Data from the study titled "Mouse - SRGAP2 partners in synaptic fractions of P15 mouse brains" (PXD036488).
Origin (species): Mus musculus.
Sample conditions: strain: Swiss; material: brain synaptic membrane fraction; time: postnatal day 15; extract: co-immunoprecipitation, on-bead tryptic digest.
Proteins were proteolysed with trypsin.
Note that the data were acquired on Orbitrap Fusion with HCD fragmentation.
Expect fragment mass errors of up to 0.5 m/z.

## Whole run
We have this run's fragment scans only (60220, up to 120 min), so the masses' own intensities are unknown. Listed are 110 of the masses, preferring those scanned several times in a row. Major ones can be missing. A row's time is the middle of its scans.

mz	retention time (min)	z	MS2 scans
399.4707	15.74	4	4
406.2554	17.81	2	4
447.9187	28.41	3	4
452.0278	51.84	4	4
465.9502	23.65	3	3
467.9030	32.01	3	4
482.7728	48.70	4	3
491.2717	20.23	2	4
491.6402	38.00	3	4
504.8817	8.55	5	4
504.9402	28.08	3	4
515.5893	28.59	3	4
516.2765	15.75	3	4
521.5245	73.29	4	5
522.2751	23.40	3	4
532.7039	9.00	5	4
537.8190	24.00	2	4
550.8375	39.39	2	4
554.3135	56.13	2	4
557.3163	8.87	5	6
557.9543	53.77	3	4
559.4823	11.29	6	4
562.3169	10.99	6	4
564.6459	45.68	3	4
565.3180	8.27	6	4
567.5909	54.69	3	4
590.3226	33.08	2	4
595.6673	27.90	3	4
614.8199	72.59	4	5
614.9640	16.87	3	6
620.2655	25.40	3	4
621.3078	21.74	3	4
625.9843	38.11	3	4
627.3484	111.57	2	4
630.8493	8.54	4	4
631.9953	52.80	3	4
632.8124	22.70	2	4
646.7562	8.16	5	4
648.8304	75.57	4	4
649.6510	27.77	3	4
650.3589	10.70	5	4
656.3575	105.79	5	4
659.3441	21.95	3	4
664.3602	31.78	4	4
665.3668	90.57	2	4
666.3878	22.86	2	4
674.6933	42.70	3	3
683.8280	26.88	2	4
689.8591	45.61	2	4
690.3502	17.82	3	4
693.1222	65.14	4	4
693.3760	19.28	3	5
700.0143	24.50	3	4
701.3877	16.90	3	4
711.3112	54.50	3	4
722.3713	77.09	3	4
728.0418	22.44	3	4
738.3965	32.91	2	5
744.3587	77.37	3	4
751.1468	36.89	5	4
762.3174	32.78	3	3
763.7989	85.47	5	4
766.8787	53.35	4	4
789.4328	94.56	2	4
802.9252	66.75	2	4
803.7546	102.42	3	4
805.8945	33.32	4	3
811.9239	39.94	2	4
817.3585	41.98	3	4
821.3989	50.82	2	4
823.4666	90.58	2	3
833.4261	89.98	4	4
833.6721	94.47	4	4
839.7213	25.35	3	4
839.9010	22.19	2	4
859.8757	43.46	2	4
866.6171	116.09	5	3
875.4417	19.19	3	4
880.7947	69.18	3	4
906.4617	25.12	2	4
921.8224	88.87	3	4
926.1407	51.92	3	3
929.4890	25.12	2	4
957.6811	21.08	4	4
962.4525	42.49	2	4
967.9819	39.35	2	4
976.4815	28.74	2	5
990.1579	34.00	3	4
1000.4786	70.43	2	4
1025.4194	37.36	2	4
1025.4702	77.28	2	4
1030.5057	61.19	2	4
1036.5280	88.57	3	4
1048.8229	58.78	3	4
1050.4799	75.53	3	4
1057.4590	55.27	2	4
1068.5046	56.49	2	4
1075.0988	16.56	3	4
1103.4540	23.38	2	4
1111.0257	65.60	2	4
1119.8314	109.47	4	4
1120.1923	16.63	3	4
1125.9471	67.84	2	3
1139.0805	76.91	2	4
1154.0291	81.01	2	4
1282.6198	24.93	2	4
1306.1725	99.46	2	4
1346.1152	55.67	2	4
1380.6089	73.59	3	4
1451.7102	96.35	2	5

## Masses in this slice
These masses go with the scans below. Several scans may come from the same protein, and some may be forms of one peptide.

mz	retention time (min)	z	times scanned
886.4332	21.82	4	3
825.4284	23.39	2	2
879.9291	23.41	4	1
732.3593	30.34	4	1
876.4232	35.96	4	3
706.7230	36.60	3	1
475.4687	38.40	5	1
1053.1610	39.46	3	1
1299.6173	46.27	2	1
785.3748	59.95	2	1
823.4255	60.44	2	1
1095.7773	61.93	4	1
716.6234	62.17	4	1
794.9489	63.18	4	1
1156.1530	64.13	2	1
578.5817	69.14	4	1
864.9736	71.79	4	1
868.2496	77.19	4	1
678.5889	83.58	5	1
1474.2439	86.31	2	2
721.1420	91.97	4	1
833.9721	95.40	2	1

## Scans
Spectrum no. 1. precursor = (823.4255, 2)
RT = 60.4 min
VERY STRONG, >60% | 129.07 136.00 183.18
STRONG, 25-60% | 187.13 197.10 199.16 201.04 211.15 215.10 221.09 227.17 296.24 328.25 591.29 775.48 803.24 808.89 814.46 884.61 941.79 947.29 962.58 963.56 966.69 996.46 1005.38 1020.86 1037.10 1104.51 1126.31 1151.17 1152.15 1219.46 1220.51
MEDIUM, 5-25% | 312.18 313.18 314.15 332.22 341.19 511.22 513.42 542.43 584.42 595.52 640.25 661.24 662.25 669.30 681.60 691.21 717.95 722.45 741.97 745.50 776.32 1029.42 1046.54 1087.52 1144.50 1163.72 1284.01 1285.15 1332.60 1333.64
Peptide call: ITVLDVNDNAPAFEK 99%
Protein: a variant or close relative of Protocadherin alpha-7 (Pcdha7, Q91Y13)
Assigned peaks: 591.29 = y5; 662.25 = y6; 776.32 = y7; 1005.38 = y9; 1104.51 = y10; 1219.46 = y11; 1332.60 = y12; 215.10 = b2; 314.15 = b3; 542.43 = b5; 129.07 = y1-H2O; 1087.52 = y10-NH3; 197.10 = b2-H2O; 296.24 = b3-H2O; 187.13 = a2; 814.46 = prec-H2O^2; 1220.51 = y11 iso1; 1333.64 = y12 iso1

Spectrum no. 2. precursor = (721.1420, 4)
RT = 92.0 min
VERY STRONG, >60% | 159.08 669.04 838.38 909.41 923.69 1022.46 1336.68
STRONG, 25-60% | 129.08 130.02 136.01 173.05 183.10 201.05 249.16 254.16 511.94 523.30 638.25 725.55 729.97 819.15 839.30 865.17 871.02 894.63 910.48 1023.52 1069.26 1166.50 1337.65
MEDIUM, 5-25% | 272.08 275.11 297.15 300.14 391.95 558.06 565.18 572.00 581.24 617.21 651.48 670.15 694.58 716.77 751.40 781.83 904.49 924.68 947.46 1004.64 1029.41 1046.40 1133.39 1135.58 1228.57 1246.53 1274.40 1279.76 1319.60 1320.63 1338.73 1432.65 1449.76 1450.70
Peptide call: ISAPQERLYSTWIGGSILASLDTFKK 99%
Protein: Beta-centractin (Actr1b, Q8R5C5) (or a close relative)
Assigned peaks: 275.11 = y2; 523.30 = y4; 638.25 = y5; 751.40 = y6; 838.38 = y7; 909.41 = y8; 511.94 = y9^2; 1135.58 = y10; 1279.76 = y12; 1336.68 = y13; 669.04 = y13^2; 1449.76 = y14; 725.55 = y14^2; 871.02 = y23^3; 894.63 = y24^3; 923.69 = y25^3; 201.05 = b2; 272.08 = b3; 249.16 = b5^2; 391.95 = b7^2; 1246.53 = b11; 1432.65 = b12; 129.08 = y1-H2O; 130.02 = y1-NH3; 1228.57 = b11-H2O; 173.05 = a2; 1022.46 = y9 or b19^2; 136.01 = Imm-Y; 159.08 = Imm-W; 910.48 = y8 iso1; 1337.65 = y13 iso1

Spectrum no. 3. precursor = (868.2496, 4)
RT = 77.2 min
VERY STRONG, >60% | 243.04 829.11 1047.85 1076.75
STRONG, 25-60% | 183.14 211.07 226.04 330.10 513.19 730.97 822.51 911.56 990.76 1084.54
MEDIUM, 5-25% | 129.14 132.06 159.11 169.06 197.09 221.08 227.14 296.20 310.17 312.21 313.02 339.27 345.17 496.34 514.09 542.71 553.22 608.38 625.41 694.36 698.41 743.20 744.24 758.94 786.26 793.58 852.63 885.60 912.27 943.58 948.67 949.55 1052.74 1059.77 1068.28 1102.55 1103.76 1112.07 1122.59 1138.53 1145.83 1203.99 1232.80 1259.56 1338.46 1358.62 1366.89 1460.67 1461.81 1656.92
Peptide call: NQSPVVLGPIKNQDPIIPVPLKGQDPLVPAPTK 99%
Protein: Microtubule-associated protein 6 (Map6, Q7TSJ2)
Assigned peaks: 345.17 = y3; 513.19 = y5; 822.51 = y8; 1122.59 = y11; 1460.67 = y14; 730.97 = y14^2; 1656.92 = y16; 829.11 = y16^2; 885.60 = y17^2; 990.76 = y19^2; 1112.07 = y21^2; 1338.46 = y25^2; 1366.89 = y26^2; 911.56 = y26^3; 949.55 = y27^3; 1076.75 = y31^3; 243.04 = b2; 330.10 = b3; 625.41 = b6; 129.14 = y1-H2O; 226.04 = b2-NH3; 1047.85 = y30^3 or y20^2; 514.09 = y5 iso1; 1461.81 = y14 iso1

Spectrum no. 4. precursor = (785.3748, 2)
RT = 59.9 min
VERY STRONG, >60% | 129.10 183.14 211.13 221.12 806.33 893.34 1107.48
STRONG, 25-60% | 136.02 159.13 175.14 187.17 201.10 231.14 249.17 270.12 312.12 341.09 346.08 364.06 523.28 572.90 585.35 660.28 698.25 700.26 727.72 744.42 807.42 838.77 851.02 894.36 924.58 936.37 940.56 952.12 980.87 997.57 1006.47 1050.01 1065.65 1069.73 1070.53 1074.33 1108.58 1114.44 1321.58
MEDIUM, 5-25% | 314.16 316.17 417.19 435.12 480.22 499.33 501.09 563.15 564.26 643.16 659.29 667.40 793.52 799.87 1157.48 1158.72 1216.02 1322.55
Peptide call: FTDVTLSPWSSDSK 99%
Protein: Protein Aster-A (Gramd1a, Q8VEF1)
Assigned peaks: 523.28 = y5; 806.33 = y7; 893.34 = y8; 1006.47 = y9; 1107.48 = y10; 1321.58 = y12; 249.17 = b2; 364.06 = b3; 564.26 = b5; 129.10 = y1-H2O; 231.14 = b2-H2O; 346.08 = b3-H2O; 659.29 = b6-H2O; 660.28 = b6-NH3; 221.12 = a2; 435.12 = a4; 159.13 = Imm-W; 807.42 = y7 iso1; 894.36 = y8 iso1; 1108.58 = y10 iso1; 1322.55 = y12 iso1

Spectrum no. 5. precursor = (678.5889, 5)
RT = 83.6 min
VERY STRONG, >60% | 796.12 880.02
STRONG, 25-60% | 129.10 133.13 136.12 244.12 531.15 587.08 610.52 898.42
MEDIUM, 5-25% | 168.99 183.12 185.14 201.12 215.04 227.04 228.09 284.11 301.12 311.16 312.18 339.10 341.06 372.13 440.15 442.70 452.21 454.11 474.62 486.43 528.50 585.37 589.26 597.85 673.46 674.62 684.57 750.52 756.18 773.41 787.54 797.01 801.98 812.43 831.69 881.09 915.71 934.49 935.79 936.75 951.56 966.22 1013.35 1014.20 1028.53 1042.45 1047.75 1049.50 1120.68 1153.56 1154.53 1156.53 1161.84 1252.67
Peptide call: DQGAVLLGPVKDLGPVAPAPIKVQDHIASELLK 99%
Protein: Microtubule-associated protein 6 (Map6, Q7TSJ2)
Assigned peaks: 589.26 = y5; 773.41 = y7; 1153.56 = y10; 1252.67 = y11; 796.12 = y14^2; 831.69 = y15^2; 880.02 = y16^2; 587.08 = y16^3; 915.71 = y17^2; 1042.45 = y20^2; 1156.53 = y22^2; 898.42 = y26^3; 1049.50 = y31^3; 244.12 = b2; 301.12 = b3; 372.13 = b4; 934.49 = b28^3; 129.10 = y1-H2O; 227.04 = b2-NH3; 284.11 = b3-NH3; 454.11 = b5-NH3; 1154.53 = y10 iso1

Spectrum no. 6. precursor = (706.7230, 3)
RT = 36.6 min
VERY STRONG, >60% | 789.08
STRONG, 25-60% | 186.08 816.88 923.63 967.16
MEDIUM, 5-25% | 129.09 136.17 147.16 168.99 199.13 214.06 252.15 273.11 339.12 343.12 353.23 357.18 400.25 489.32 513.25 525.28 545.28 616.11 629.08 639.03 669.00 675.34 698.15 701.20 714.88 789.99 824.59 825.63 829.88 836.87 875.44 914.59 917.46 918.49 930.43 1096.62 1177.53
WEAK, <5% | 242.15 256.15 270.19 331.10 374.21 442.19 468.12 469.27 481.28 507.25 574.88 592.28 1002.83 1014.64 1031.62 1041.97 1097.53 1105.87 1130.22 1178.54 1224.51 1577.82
Peptide call: GQSPTAPGPTKDQGAVLLGPVK 99%
Protein: Microtubule-associated protein 6 (Map6, Q7TSJ2)
Assigned peaks: 147.16 = y1; 343.12 = y3; 400.25 = y4; 513.25 = y5; 1096.62 = y11; 789.08 = y16^2; 824.59 = y17^2; 923.63 = y19^2; 616.11 = y19^3; 967.16 = y20^2; 186.08 = b2; 273.11 = b3; 129.09 = y1-H2O; 914.59 = y19-H2O^2; 168.99 = b2-NH3; 256.15 = b3-NH3; 353.23 = b4-NH3; 525.28 = b6-NH3; 1097.53 = y11 iso1

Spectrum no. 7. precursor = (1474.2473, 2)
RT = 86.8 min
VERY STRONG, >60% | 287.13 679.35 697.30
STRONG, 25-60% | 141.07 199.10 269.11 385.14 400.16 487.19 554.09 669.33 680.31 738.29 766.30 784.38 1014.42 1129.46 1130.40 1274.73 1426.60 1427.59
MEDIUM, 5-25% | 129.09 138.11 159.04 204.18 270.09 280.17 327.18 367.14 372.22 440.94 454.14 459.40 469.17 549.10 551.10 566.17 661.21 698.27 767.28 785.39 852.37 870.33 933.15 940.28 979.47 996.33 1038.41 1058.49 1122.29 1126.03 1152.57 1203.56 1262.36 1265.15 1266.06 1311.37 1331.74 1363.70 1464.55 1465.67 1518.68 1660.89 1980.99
Peptide call: GTQLPTVSPSPPVM[Oxidation]IPTVPHTEYIEGSP 90%
Protein: Microtubule-associated protein 6 (Map6, Q7TSJ2)
Assigned peaks: 1129.46 = y10; 1426.60 = y13; 1126.03 = y21^2; 1274.73 = y24^2; 159.04 = b2; 287.13 = b3; 400.16 = b4; 697.30 = b7; 784.38 = b8; 1014.42 = y9-H2O; 933.15 = y17-H2O^2; 141.07 = b2-H2O; 269.11 = b3-H2O; 679.35 = b7-H2O; 766.30 = b8-H2O; 372.22 = a4; 469.17 = a5; 669.33 = a7; 680.31 = b7-H2O iso1; 698.27 = b7 iso1; 785.39 = b8 iso1; 1130.40 = y10 iso1; 1427.59 = y13 iso1

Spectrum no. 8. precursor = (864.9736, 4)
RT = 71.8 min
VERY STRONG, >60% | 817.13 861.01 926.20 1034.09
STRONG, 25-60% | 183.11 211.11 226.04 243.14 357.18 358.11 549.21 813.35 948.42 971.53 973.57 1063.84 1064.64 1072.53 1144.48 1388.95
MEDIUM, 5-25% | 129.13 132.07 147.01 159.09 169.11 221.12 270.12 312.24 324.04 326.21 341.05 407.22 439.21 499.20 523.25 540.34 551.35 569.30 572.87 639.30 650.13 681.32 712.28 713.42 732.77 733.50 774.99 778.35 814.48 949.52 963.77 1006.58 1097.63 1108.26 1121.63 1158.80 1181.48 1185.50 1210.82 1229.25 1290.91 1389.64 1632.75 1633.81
Peptide call: NQDPIIPVPLKGQDPLVPAPTKDQGPTAPDPLK 90%
Protein: Microtubule-associated protein 6 (Map6, Q7TSJ2)
Assigned peaks: 147.01 = y1; 357.18 = y3; 569.30 = y5; 1632.75 = y16; 817.13 = y16^2; 971.53 = y19^2; 1121.63 = y22^2; 1185.50 = y23^2; 1290.91 = y25^2; 1388.95 = y27^2; 926.20 = y27^3; 1034.09 = y30^3; 1072.53 = y31^3; 243.14 = b2; 358.11 = b3; 681.32 = b6; 778.35 = b7; 129.13 = y1-H2O; 1006.58 = y10-NH3; 226.04 = b2-NH3; 341.05 = b3-NH3; 540.34 = a5; 551.35 = y5-H2O or b5-NH3; 1633.81 = y16 iso1

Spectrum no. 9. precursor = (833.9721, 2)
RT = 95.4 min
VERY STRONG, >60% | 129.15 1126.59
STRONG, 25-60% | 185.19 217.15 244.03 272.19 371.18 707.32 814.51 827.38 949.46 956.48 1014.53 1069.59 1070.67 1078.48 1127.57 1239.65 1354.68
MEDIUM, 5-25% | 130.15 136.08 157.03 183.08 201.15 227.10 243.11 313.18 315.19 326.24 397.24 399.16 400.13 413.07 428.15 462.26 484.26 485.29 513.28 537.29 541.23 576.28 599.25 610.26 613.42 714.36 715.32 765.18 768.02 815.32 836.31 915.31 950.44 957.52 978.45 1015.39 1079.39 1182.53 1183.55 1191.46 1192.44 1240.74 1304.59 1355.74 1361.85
Peptide call: IAQDLGLELTELVPR 99%
Protein: Protocadherin alpha-7 (Pcdha7, Q91Y13) (or a close relative)
Assigned peaks: 272.19 = y2; 371.18 = y3; 484.26 = y4; 613.42 = y5; 714.36 = y6; 827.38 = y7; 956.48 = y8; 1069.59 = y9; 1126.59 = y10; 1239.65 = y11; 1354.68 = y12; 185.19 = b2; 313.18 = b3; 428.15 = b4; 541.23 = b5; 513.28 = a5; 157.03 = a2 or y1-H2O; 715.32 = y6 iso1; 957.52 = y8 iso1; 1127.57 = y10 iso1; 1240.74 = y11 iso1; 1355.74 = y12 iso1

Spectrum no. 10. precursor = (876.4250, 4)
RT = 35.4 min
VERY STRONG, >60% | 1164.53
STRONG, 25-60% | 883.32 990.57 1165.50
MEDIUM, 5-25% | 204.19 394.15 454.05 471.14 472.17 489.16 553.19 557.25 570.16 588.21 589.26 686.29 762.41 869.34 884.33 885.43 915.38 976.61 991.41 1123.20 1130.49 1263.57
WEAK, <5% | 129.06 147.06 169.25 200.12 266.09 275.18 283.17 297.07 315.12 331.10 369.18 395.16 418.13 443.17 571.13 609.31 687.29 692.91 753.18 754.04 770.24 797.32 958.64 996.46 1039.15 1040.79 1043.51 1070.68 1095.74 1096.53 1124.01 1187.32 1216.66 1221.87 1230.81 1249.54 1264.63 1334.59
Peptide call: AGPAWM[Oxidation]VTRTEGHEETPLPPAQSQTQEGGPAAGK 98%
Protein: Microtubule-associated protein 6 (Map6, Q7TSJ2)
Assigned peaks: 147.06 = y1; 204.19 = y2; 275.18 = y3; 443.17 = y5; 557.25 = y7; 686.29 = y8; 915.38 = y10; 1043.51 = y11; 1130.49 = y12; 762.41 = y16^2; 297.07 = b4; 1216.66 = b11; 885.43 = b16^2; 990.57 = b18^2; 1039.15 = b19^2; 1123.20 = b21^2; 797.32 = y9-NH3; 687.29 = y8 iso1

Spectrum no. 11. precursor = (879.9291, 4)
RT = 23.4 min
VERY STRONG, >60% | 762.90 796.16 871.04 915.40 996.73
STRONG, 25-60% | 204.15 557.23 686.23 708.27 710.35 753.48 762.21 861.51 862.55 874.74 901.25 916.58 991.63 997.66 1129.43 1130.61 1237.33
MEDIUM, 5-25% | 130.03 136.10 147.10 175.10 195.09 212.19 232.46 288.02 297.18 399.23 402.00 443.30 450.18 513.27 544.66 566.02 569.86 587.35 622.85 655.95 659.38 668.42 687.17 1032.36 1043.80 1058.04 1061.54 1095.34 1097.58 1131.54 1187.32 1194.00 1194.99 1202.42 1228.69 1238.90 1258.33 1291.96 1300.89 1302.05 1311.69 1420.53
Peptide call: AGPAWM[Oxidation]VTRSEGHEEKPLPPAQSQTQEGGPAAGK with an M+1 precursor 80%
Protein: Microtubule-associated protein 6 (Map6, Q7TSJ2), if the peptide is right
Assigned peaks: 147.10 = y1; 204.15 = y2; 443.30 = y5; 557.23 = y7; 686.23 = y8; 915.40 = y10; 1130.61 = y12; 566.02 = y12^2; 1097.58 = y31^3; 297.18 = b4; 1202.42 = b11; 1194.00 = b22^2; 796.16 = b22^3; 1237.33 = b23^2; 130.03 = y1-NH3; 1311.69 = y14-H2O; 753.48 = b21^3 or y22^3; 1129.43 = b21^2 or y22^2; 916.58 = y10 iso1; 1131.54 = y12 iso1

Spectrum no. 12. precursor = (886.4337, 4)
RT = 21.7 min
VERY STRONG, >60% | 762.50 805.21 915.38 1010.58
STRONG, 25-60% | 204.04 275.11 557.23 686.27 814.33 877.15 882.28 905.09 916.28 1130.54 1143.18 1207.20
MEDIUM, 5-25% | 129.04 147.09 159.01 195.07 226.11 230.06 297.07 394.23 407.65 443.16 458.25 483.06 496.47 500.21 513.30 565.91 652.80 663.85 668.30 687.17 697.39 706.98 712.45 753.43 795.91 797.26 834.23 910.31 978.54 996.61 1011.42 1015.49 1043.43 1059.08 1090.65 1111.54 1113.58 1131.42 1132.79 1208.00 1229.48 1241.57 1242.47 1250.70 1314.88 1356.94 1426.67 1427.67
Peptide call: AGPAWM[Oxidation]VTRNEGHEEKPLPPAQSQTQEGGPAAGK 98%
Protein: Microtubule-associated protein 6 (Map6, Q7TSJ2)
Assigned peaks: 147.09 = y1; 204.04 = y2; 275.11 = y3; 443.16 = y5; 500.21 = y6; 557.23 = y7; 686.27 = y8; 814.33 = y9; 407.65 = y9^2; 915.38 = y10; 458.25 = y10^2; 1043.43 = y11; 1130.54 = y12; 565.91 = y12^2; 1426.67 = y15; 905.09 = y26^3; 226.11 = b3; 297.07 = b4; 1229.48 = b11; 712.45 = b13^2; 1010.58 = b18^2; 1059.08 = b19^2; 1143.18 = b21^2; 1207.20 = b22^2; 805.21 = b22^3; 1250.70 = b23^2; 834.23 = b23^3; 1314.88 = b24^2; 668.30 = y8-H2O; 797.26 = y9-NH3; 762.50 = y16^2 or b21^3; 1241.57 = b23-H2O^2 or y13-NH3; 159.01 = Imm-W; 687.17 = y8 iso1; 916.28 = y10 iso1; 1131.42 = y12 iso1; 1427.67 = y15 iso1

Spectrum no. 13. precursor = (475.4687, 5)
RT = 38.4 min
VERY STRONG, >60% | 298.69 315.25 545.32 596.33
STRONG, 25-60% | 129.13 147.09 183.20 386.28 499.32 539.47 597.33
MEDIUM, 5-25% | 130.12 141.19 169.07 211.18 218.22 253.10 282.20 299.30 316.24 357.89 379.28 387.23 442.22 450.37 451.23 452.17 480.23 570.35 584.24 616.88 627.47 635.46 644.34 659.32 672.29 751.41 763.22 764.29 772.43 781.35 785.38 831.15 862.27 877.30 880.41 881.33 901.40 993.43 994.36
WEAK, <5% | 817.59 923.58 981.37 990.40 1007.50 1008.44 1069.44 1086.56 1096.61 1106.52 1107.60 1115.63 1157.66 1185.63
Peptide call: VQDHIASELLKNKDSVPLAPAK 99%
Protein: Microtubule-associated protein 6 (Map6, Q7TSJ2)
Assigned peaks: 147.09 = y1; 218.22 = y2; 315.25 = y3; 386.28 = y4; 499.32 = y5; 596.33 = y6; 298.69 = y6^2; 570.35 = y11^2; 480.23 = b4; 751.41 = b7; 880.41 = b8; 993.43 = b9; 1106.52 = b10; 450.37 = b12^3; 129.13 = y1-H2O; 211.18 = b2-NH3; 862.27 = b8-H2O; 831.15 = b15-H2O^2; 387.23 = y4 iso1; 597.33 = y6 iso1; 881.33 = b8 iso1; 994.36 = b9 iso1; 1107.60 = b10 iso1

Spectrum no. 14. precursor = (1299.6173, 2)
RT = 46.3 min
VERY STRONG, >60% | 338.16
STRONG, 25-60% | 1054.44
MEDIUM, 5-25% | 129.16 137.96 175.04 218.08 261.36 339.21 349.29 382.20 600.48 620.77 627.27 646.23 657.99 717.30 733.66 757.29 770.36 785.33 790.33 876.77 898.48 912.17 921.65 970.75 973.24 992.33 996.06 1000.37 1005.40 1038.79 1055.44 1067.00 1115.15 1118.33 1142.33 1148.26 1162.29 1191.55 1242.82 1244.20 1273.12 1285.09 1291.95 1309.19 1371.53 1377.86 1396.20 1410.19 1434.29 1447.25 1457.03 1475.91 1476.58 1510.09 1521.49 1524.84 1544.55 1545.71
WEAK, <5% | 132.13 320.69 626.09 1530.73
Peptide call: SGLGLGAASASTSGSGPADSVMRQDYR 90%
Protein: Microtubule-associated protein 6 (Map6, Q7TSJ2)
Assigned peaks: 175.04 = y1; 338.16 = y2; 1054.44 = y8; 1142.33 = y23^2; 627.27 = b8; 785.33 = b10; 973.24 = b12; 1544.55 = b19; 1521.49 = y14-NH3; 898.48 = y17-H2O^2; 757.29 = a10; 1055.44 = y8 iso1

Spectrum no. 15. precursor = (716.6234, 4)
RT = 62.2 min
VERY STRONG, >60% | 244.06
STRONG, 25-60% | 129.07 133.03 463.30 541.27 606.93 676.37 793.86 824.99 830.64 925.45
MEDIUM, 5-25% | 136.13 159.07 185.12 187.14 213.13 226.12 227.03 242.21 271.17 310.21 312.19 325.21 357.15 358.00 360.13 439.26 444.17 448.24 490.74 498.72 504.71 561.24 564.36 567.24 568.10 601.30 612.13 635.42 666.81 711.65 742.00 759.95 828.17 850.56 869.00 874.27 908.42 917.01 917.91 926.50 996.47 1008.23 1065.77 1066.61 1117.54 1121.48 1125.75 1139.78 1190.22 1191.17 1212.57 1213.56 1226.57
Peptide call: DQLQTFSEEHPVLLTEAPLNPSKNR 99%
Protein: Beta-centractin (Actr1b, Q8R5C5)
Assigned peaks: 601.30 = y5; 925.45 = y8; 463.30 = y8^2; 996.47 = y9; 498.72 = y9^2; 1125.75 = y10; 1226.57 = y11; 824.99 = y15^2; 1139.78 = y20^2; 1190.22 = y21^2; 793.86 = y21^3; 874.27 = y23^3; 917.01 = y24^3; 244.06 = b2; 357.15 = b3; 271.17 = y2-H2O; 908.42 = y8-NH3; 226.12 = b2-H2O; 227.03 = b2-NH3; 926.50 = y8 iso1

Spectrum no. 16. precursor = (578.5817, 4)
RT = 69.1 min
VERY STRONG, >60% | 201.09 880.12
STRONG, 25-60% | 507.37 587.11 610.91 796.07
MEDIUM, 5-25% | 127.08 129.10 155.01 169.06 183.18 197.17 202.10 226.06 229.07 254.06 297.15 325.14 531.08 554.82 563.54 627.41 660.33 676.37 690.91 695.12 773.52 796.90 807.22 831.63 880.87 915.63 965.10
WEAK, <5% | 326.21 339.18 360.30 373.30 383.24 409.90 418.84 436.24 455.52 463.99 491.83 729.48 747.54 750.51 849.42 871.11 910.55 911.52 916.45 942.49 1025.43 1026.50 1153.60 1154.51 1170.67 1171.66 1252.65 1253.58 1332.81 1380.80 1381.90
Against scan 5, the neutral mass is about 1077.61 Da lighter. The peaks in common include that scan's y7, y10, y11, y14^2, y15^2, y16^2, y16^3 and y17^2.
Peptide call: DLGPVAPAPIKVQDHIASELLK 99%
Protein: Microtubule-associated protein 6 (Map6, Q7TSJ2)
Assigned peaks: 373.30 = y3; 660.33 = y6; 773.52 = y7; 910.55 = y8; 1025.43 = y9; 1153.60 = y10; 1252.65 = y11; 1380.80 = y12; 690.91 = y12^2; 747.54 = y13^2; 796.07 = y14^2; 831.63 = y15^2; 554.82 = y15^3; 880.12 = y16^2; 587.11 = y16^3; 915.63 = y17^2; 610.91 = y17^3; 965.10 = y18^2; 695.12 = y20^3; 229.07 = b2; 383.24 = b4; 129.10 = y1-H2O; 871.11 = y16-H2O^2; 201.09 = a2; 1026.50 = y9 iso1; 1154.51 = y10 iso1; 1253.58 = y11 iso1; 1381.90 = y12 iso1

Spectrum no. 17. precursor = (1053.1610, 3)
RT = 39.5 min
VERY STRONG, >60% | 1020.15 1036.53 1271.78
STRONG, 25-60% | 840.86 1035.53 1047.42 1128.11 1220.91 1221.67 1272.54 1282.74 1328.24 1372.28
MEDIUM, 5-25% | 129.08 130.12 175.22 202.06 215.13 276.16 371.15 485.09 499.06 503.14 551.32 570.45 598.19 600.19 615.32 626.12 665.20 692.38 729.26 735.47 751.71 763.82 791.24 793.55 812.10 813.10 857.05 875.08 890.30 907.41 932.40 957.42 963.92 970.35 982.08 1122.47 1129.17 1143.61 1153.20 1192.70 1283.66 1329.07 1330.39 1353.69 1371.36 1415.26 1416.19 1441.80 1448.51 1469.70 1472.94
Peptide call: VDNSSLTGESEPQTRSPEFTHENPLETR 99%
Protein: Sodium/potassium-transporting ATPase subunit alpha-2 (Atp1a2, Q6PIE5)
Assigned peaks: 175.22 = y1; 276.16 = y2; 615.32 = y5; 729.26 = y6; 1469.70 = y12; 735.47 = y12^2; 857.05 = y14^2; 907.41 = y15^2; 1020.15 = y17^2; 1128.11 = y19^2; 1192.70 = y20^2; 1220.91 = y21^2; 1271.78 = y22^2; 1328.24 = y23^2; 1371.36 = y24^2; 1415.26 = y25^2; 982.08 = y26^3; 215.13 = b2; 503.14 = b5; 1441.80 = b26^2; 485.09 = b5-H2O; 1047.42 = prec-H2O^3

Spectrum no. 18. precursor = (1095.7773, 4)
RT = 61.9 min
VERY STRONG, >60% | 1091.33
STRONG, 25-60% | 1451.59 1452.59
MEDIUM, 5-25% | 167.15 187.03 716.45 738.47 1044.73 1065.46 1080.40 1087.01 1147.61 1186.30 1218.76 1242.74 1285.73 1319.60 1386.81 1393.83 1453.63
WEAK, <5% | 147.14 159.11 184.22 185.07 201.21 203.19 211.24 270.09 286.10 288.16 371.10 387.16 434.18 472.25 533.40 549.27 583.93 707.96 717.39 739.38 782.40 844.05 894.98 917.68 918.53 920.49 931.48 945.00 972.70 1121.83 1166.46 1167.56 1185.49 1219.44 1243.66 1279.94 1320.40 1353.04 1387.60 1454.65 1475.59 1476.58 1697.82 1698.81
Peptide call: unidentified

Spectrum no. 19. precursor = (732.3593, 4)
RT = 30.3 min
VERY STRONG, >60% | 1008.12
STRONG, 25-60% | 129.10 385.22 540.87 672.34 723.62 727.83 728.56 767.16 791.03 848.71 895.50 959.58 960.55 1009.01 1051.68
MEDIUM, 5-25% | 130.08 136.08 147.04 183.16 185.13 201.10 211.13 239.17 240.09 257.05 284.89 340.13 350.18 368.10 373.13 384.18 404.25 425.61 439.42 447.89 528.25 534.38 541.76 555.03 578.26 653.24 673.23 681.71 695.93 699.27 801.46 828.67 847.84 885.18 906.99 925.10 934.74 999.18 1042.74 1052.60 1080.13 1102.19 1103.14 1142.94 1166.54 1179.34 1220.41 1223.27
Peptide call: QKQPLETSPSQTPHTWEEAGLRYDK 90%
Protein: rRNA methyltransferase 3, mitochondrial (Mrm3, Q5ND52)
Assigned peaks: 147.04 = y1; 540.87 = y9^2; 801.46 = y13^2; 959.58 = y16^2; 1008.12 = y17^2; 672.34 = y17^3; 1051.68 = y18^2; 1102.19 = y19^2; 1166.54 = y20^2; 1223.27 = y21^2; 257.05 = b2; 385.22 = b3; 999.18 = y17-H2O^2; 239.17 = b2-H2O; 240.09 = b2-NH3; 368.10 = b3-NH3; 578.26 = b5-NH3; 895.50 = b8-NH3; 447.89 = b8-H2O^2; 129.10 = b2^2 or y1-H2O; 136.08 = Imm-Y

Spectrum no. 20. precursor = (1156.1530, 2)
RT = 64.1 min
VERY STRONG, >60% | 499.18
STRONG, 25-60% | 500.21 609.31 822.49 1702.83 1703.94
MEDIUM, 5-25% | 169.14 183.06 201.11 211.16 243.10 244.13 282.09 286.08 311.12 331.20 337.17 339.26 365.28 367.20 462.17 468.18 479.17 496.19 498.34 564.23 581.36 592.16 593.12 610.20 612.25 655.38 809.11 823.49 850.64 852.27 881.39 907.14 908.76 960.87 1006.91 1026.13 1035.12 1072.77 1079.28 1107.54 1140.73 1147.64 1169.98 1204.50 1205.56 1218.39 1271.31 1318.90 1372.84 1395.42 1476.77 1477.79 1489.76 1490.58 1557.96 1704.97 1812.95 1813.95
Peptide call: NQGPVIPEPVKSQDPIIPALAK 90%
Protein: Microtubule-associated protein 6 (Map6, Q7TSJ2)
Assigned peaks: 331.20 = y3; 499.18 = y5; 612.25 = y6; 822.49 = y8; 1476.77 = y14; 1702.83 = y16; 908.76 = y17^2; 1035.12 = y20^2; 243.10 = b2; 496.19 = b5; 609.31 = b6; 1489.76 = b14; 850.64 = b16^2; 1812.95 = b17; 907.14 = b17^2; 201.11 = y2-NH3; 1026.13 = y20-H2O^2; 282.09 = b3-H2O; 479.17 = b5-NH3; 592.16 = b6-NH3; 468.18 = a5; 581.36 = a6; 500.21 = y5 iso1; 593.12 = b6-NH3 iso1; 610.20 = b6 iso1; 823.49 = y8 iso1; 1490.58 = b14 iso1; 1703.94 = y16 iso1; 1813.95 = b17 iso1

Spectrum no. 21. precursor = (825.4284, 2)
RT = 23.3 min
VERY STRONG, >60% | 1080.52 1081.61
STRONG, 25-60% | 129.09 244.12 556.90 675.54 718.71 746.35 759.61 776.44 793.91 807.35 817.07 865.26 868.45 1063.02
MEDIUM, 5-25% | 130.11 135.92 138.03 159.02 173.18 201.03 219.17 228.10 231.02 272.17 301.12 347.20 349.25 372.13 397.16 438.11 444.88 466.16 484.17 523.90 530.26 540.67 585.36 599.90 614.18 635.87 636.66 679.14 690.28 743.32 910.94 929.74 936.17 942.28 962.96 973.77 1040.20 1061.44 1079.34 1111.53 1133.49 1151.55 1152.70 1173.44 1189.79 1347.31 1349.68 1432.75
Peptide call: DQGPTAPDPLKTQGPK 90%
Protein: Microtubule-associated protein 6 (Map6, Q7TSJ2)
Assigned peaks: 244.12 = y2; 530.26 = y5; 868.45 = y8; 1080.52 = y10; 540.67 = y10^2; 1151.55 = y11; 1349.68 = y13; 129.09 = y1-H2O; 301.12 = y3 or b3; 675.54 = y13^2 or b13^2; 1081.61 = y10 iso1; 1152.70 = y11 iso1

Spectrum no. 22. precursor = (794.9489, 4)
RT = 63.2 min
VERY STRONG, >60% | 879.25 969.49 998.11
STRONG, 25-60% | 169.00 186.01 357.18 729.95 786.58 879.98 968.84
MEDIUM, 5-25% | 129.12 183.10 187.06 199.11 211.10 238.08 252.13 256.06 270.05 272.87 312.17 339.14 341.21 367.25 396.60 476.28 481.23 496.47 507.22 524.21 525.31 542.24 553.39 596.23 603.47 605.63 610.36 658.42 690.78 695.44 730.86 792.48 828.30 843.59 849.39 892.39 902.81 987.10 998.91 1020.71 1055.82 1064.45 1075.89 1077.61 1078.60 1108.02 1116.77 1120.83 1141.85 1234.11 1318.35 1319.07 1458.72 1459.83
Compared with scan 6, this peptide measures about 1058.62 Da heavier. Shared peaks include scan 6's b2. Shifted by that mass, divided by the ion's charge: that scan's y4 to 1458.72 (y15 here), y16^2 to 1318.35 (y27^2 here), y19^3 to 968.84 (y30^3 here).
Peptide call: GQSPTAPGPTKDQGAVLLGPVKDLGPVAPAPIK 99%
Protein: Microtubule-associated protein 6 (Map6, Q7TSJ2)
Assigned peaks: 357.18 = y3; 525.31 = y5; 596.23 = y6; 695.44 = y7; 792.48 = y8; 396.60 = y8^2; 849.39 = y9; 1077.61 = y11; 603.47 = y12^2; 1458.72 = y15; 729.95 = y15^2; 786.58 = y16^2; 892.39 = y18^2; 1020.71 = y21^2; 1318.35 = y27^2; 902.81 = y28^3; 968.84 = y30^3; 998.11 = y31^3; 186.01 = b2; 542.24 = b6; 1108.02 = b23^2; 129.12 = y1-H2O; 339.14 = y3-H2O; 507.22 = y5-H2O; 169.00 = b2-NH3; 256.06 = b3-NH3; 524.21 = b6-H2O; 1078.60 = y11 iso1

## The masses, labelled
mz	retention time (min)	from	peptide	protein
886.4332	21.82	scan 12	AGPAWM[Oxidation]VTRNEGHEEKPLPPAQSQTQEGGPAAGK	Map6
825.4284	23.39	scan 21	DQGPTAPDPLKTQGPK	Map6
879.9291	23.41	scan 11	AGPAWM[Oxidation]VTRSEGHEEKPLPPAQSQTQEGGPAAGK with an M+1 precursor (uncertain)	Map6, if the peptide is right
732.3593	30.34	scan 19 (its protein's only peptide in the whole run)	QKQPLETSPSQTPHTWEEAGLRYDK	Mrm3 (rests on one peptide)
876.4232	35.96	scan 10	AGPAWM[Oxidation]VTRTEGHEETPLPPAQSQTQEGGPAAGK	Map6
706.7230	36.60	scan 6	GQSPTAPGPTKDQGAVLLGPVK	Map6
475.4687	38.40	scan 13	VQDHIASELLKNKDSVPLAPAK	Map6
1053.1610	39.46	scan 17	VDNSSLTGESEPQTRSPEFTHENPLETR	Atp1a2
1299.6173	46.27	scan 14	SGLGLGAASASTSGSGPADSVMRQDYR	Map6
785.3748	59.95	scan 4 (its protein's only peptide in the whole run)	FTDVTLSPWSSDSK	Gramd1a (rests on one peptide)
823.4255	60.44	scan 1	ITVLDVNDNAPAFEK	a variant or close relative of Pcdha7
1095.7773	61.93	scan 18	unknown	-
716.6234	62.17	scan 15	DQLQTFSEEHPVLLTEAPLNPSKNR	Actr1b
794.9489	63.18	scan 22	GQSPTAPGPTKDQGAVLLGPVKDLGPVAPAPIK	Map6
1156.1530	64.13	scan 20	NQGPVIPEPVKSQDPIIPALAK	Map6
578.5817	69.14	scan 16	DLGPVAPAPIKVQDHIASELLK	Map6
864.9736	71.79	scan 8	NQDPIIPVPLKGQDPLVPAPTKDQGPTAPDPLK	Map6
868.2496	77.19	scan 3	NQSPVVLGPIKNQDPIIPVPLKGQDPLVPAPTK	Map6
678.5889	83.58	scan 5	DQGAVLLGPVKDLGPVAPAPIKVQDHIASELLK	Map6
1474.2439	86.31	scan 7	GTQLPTVSPSPPVM[Oxidation]IPTVPHTEYIEGSP	Map6
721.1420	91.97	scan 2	ISAPQERLYSTWIGGSILASLDTFKK	Actr1b (or a close relative)
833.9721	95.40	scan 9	IAQDLGLELTELVPR	Pcdha7 (or a close relative)

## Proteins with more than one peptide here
- Scans 1 and 9: 2 peptides of Protocadherin alpha-7 (Pcdha7, Q91Y13) or of its close relatives.
- Scans 2 and 15: 2 peptides of Beta-centractin (Actr1b, Q8R5C5). These scans cover residues 97-121 and 330-355 of its 376 residues. 1 of the peptides could also come from a close relative.
- Scans 3, 5, 6, 7, 8, 10, 12, 13, 14, 16, 20, 21 and 22: 13 peptides of Microtubule-associated protein 6 (Map6, Q7TSJ2). These scans cover residues 98-124, 239-272, 331-364, 630-684, 797-818 and 830-906 of its 906 residues. Scan 11 may belong here too.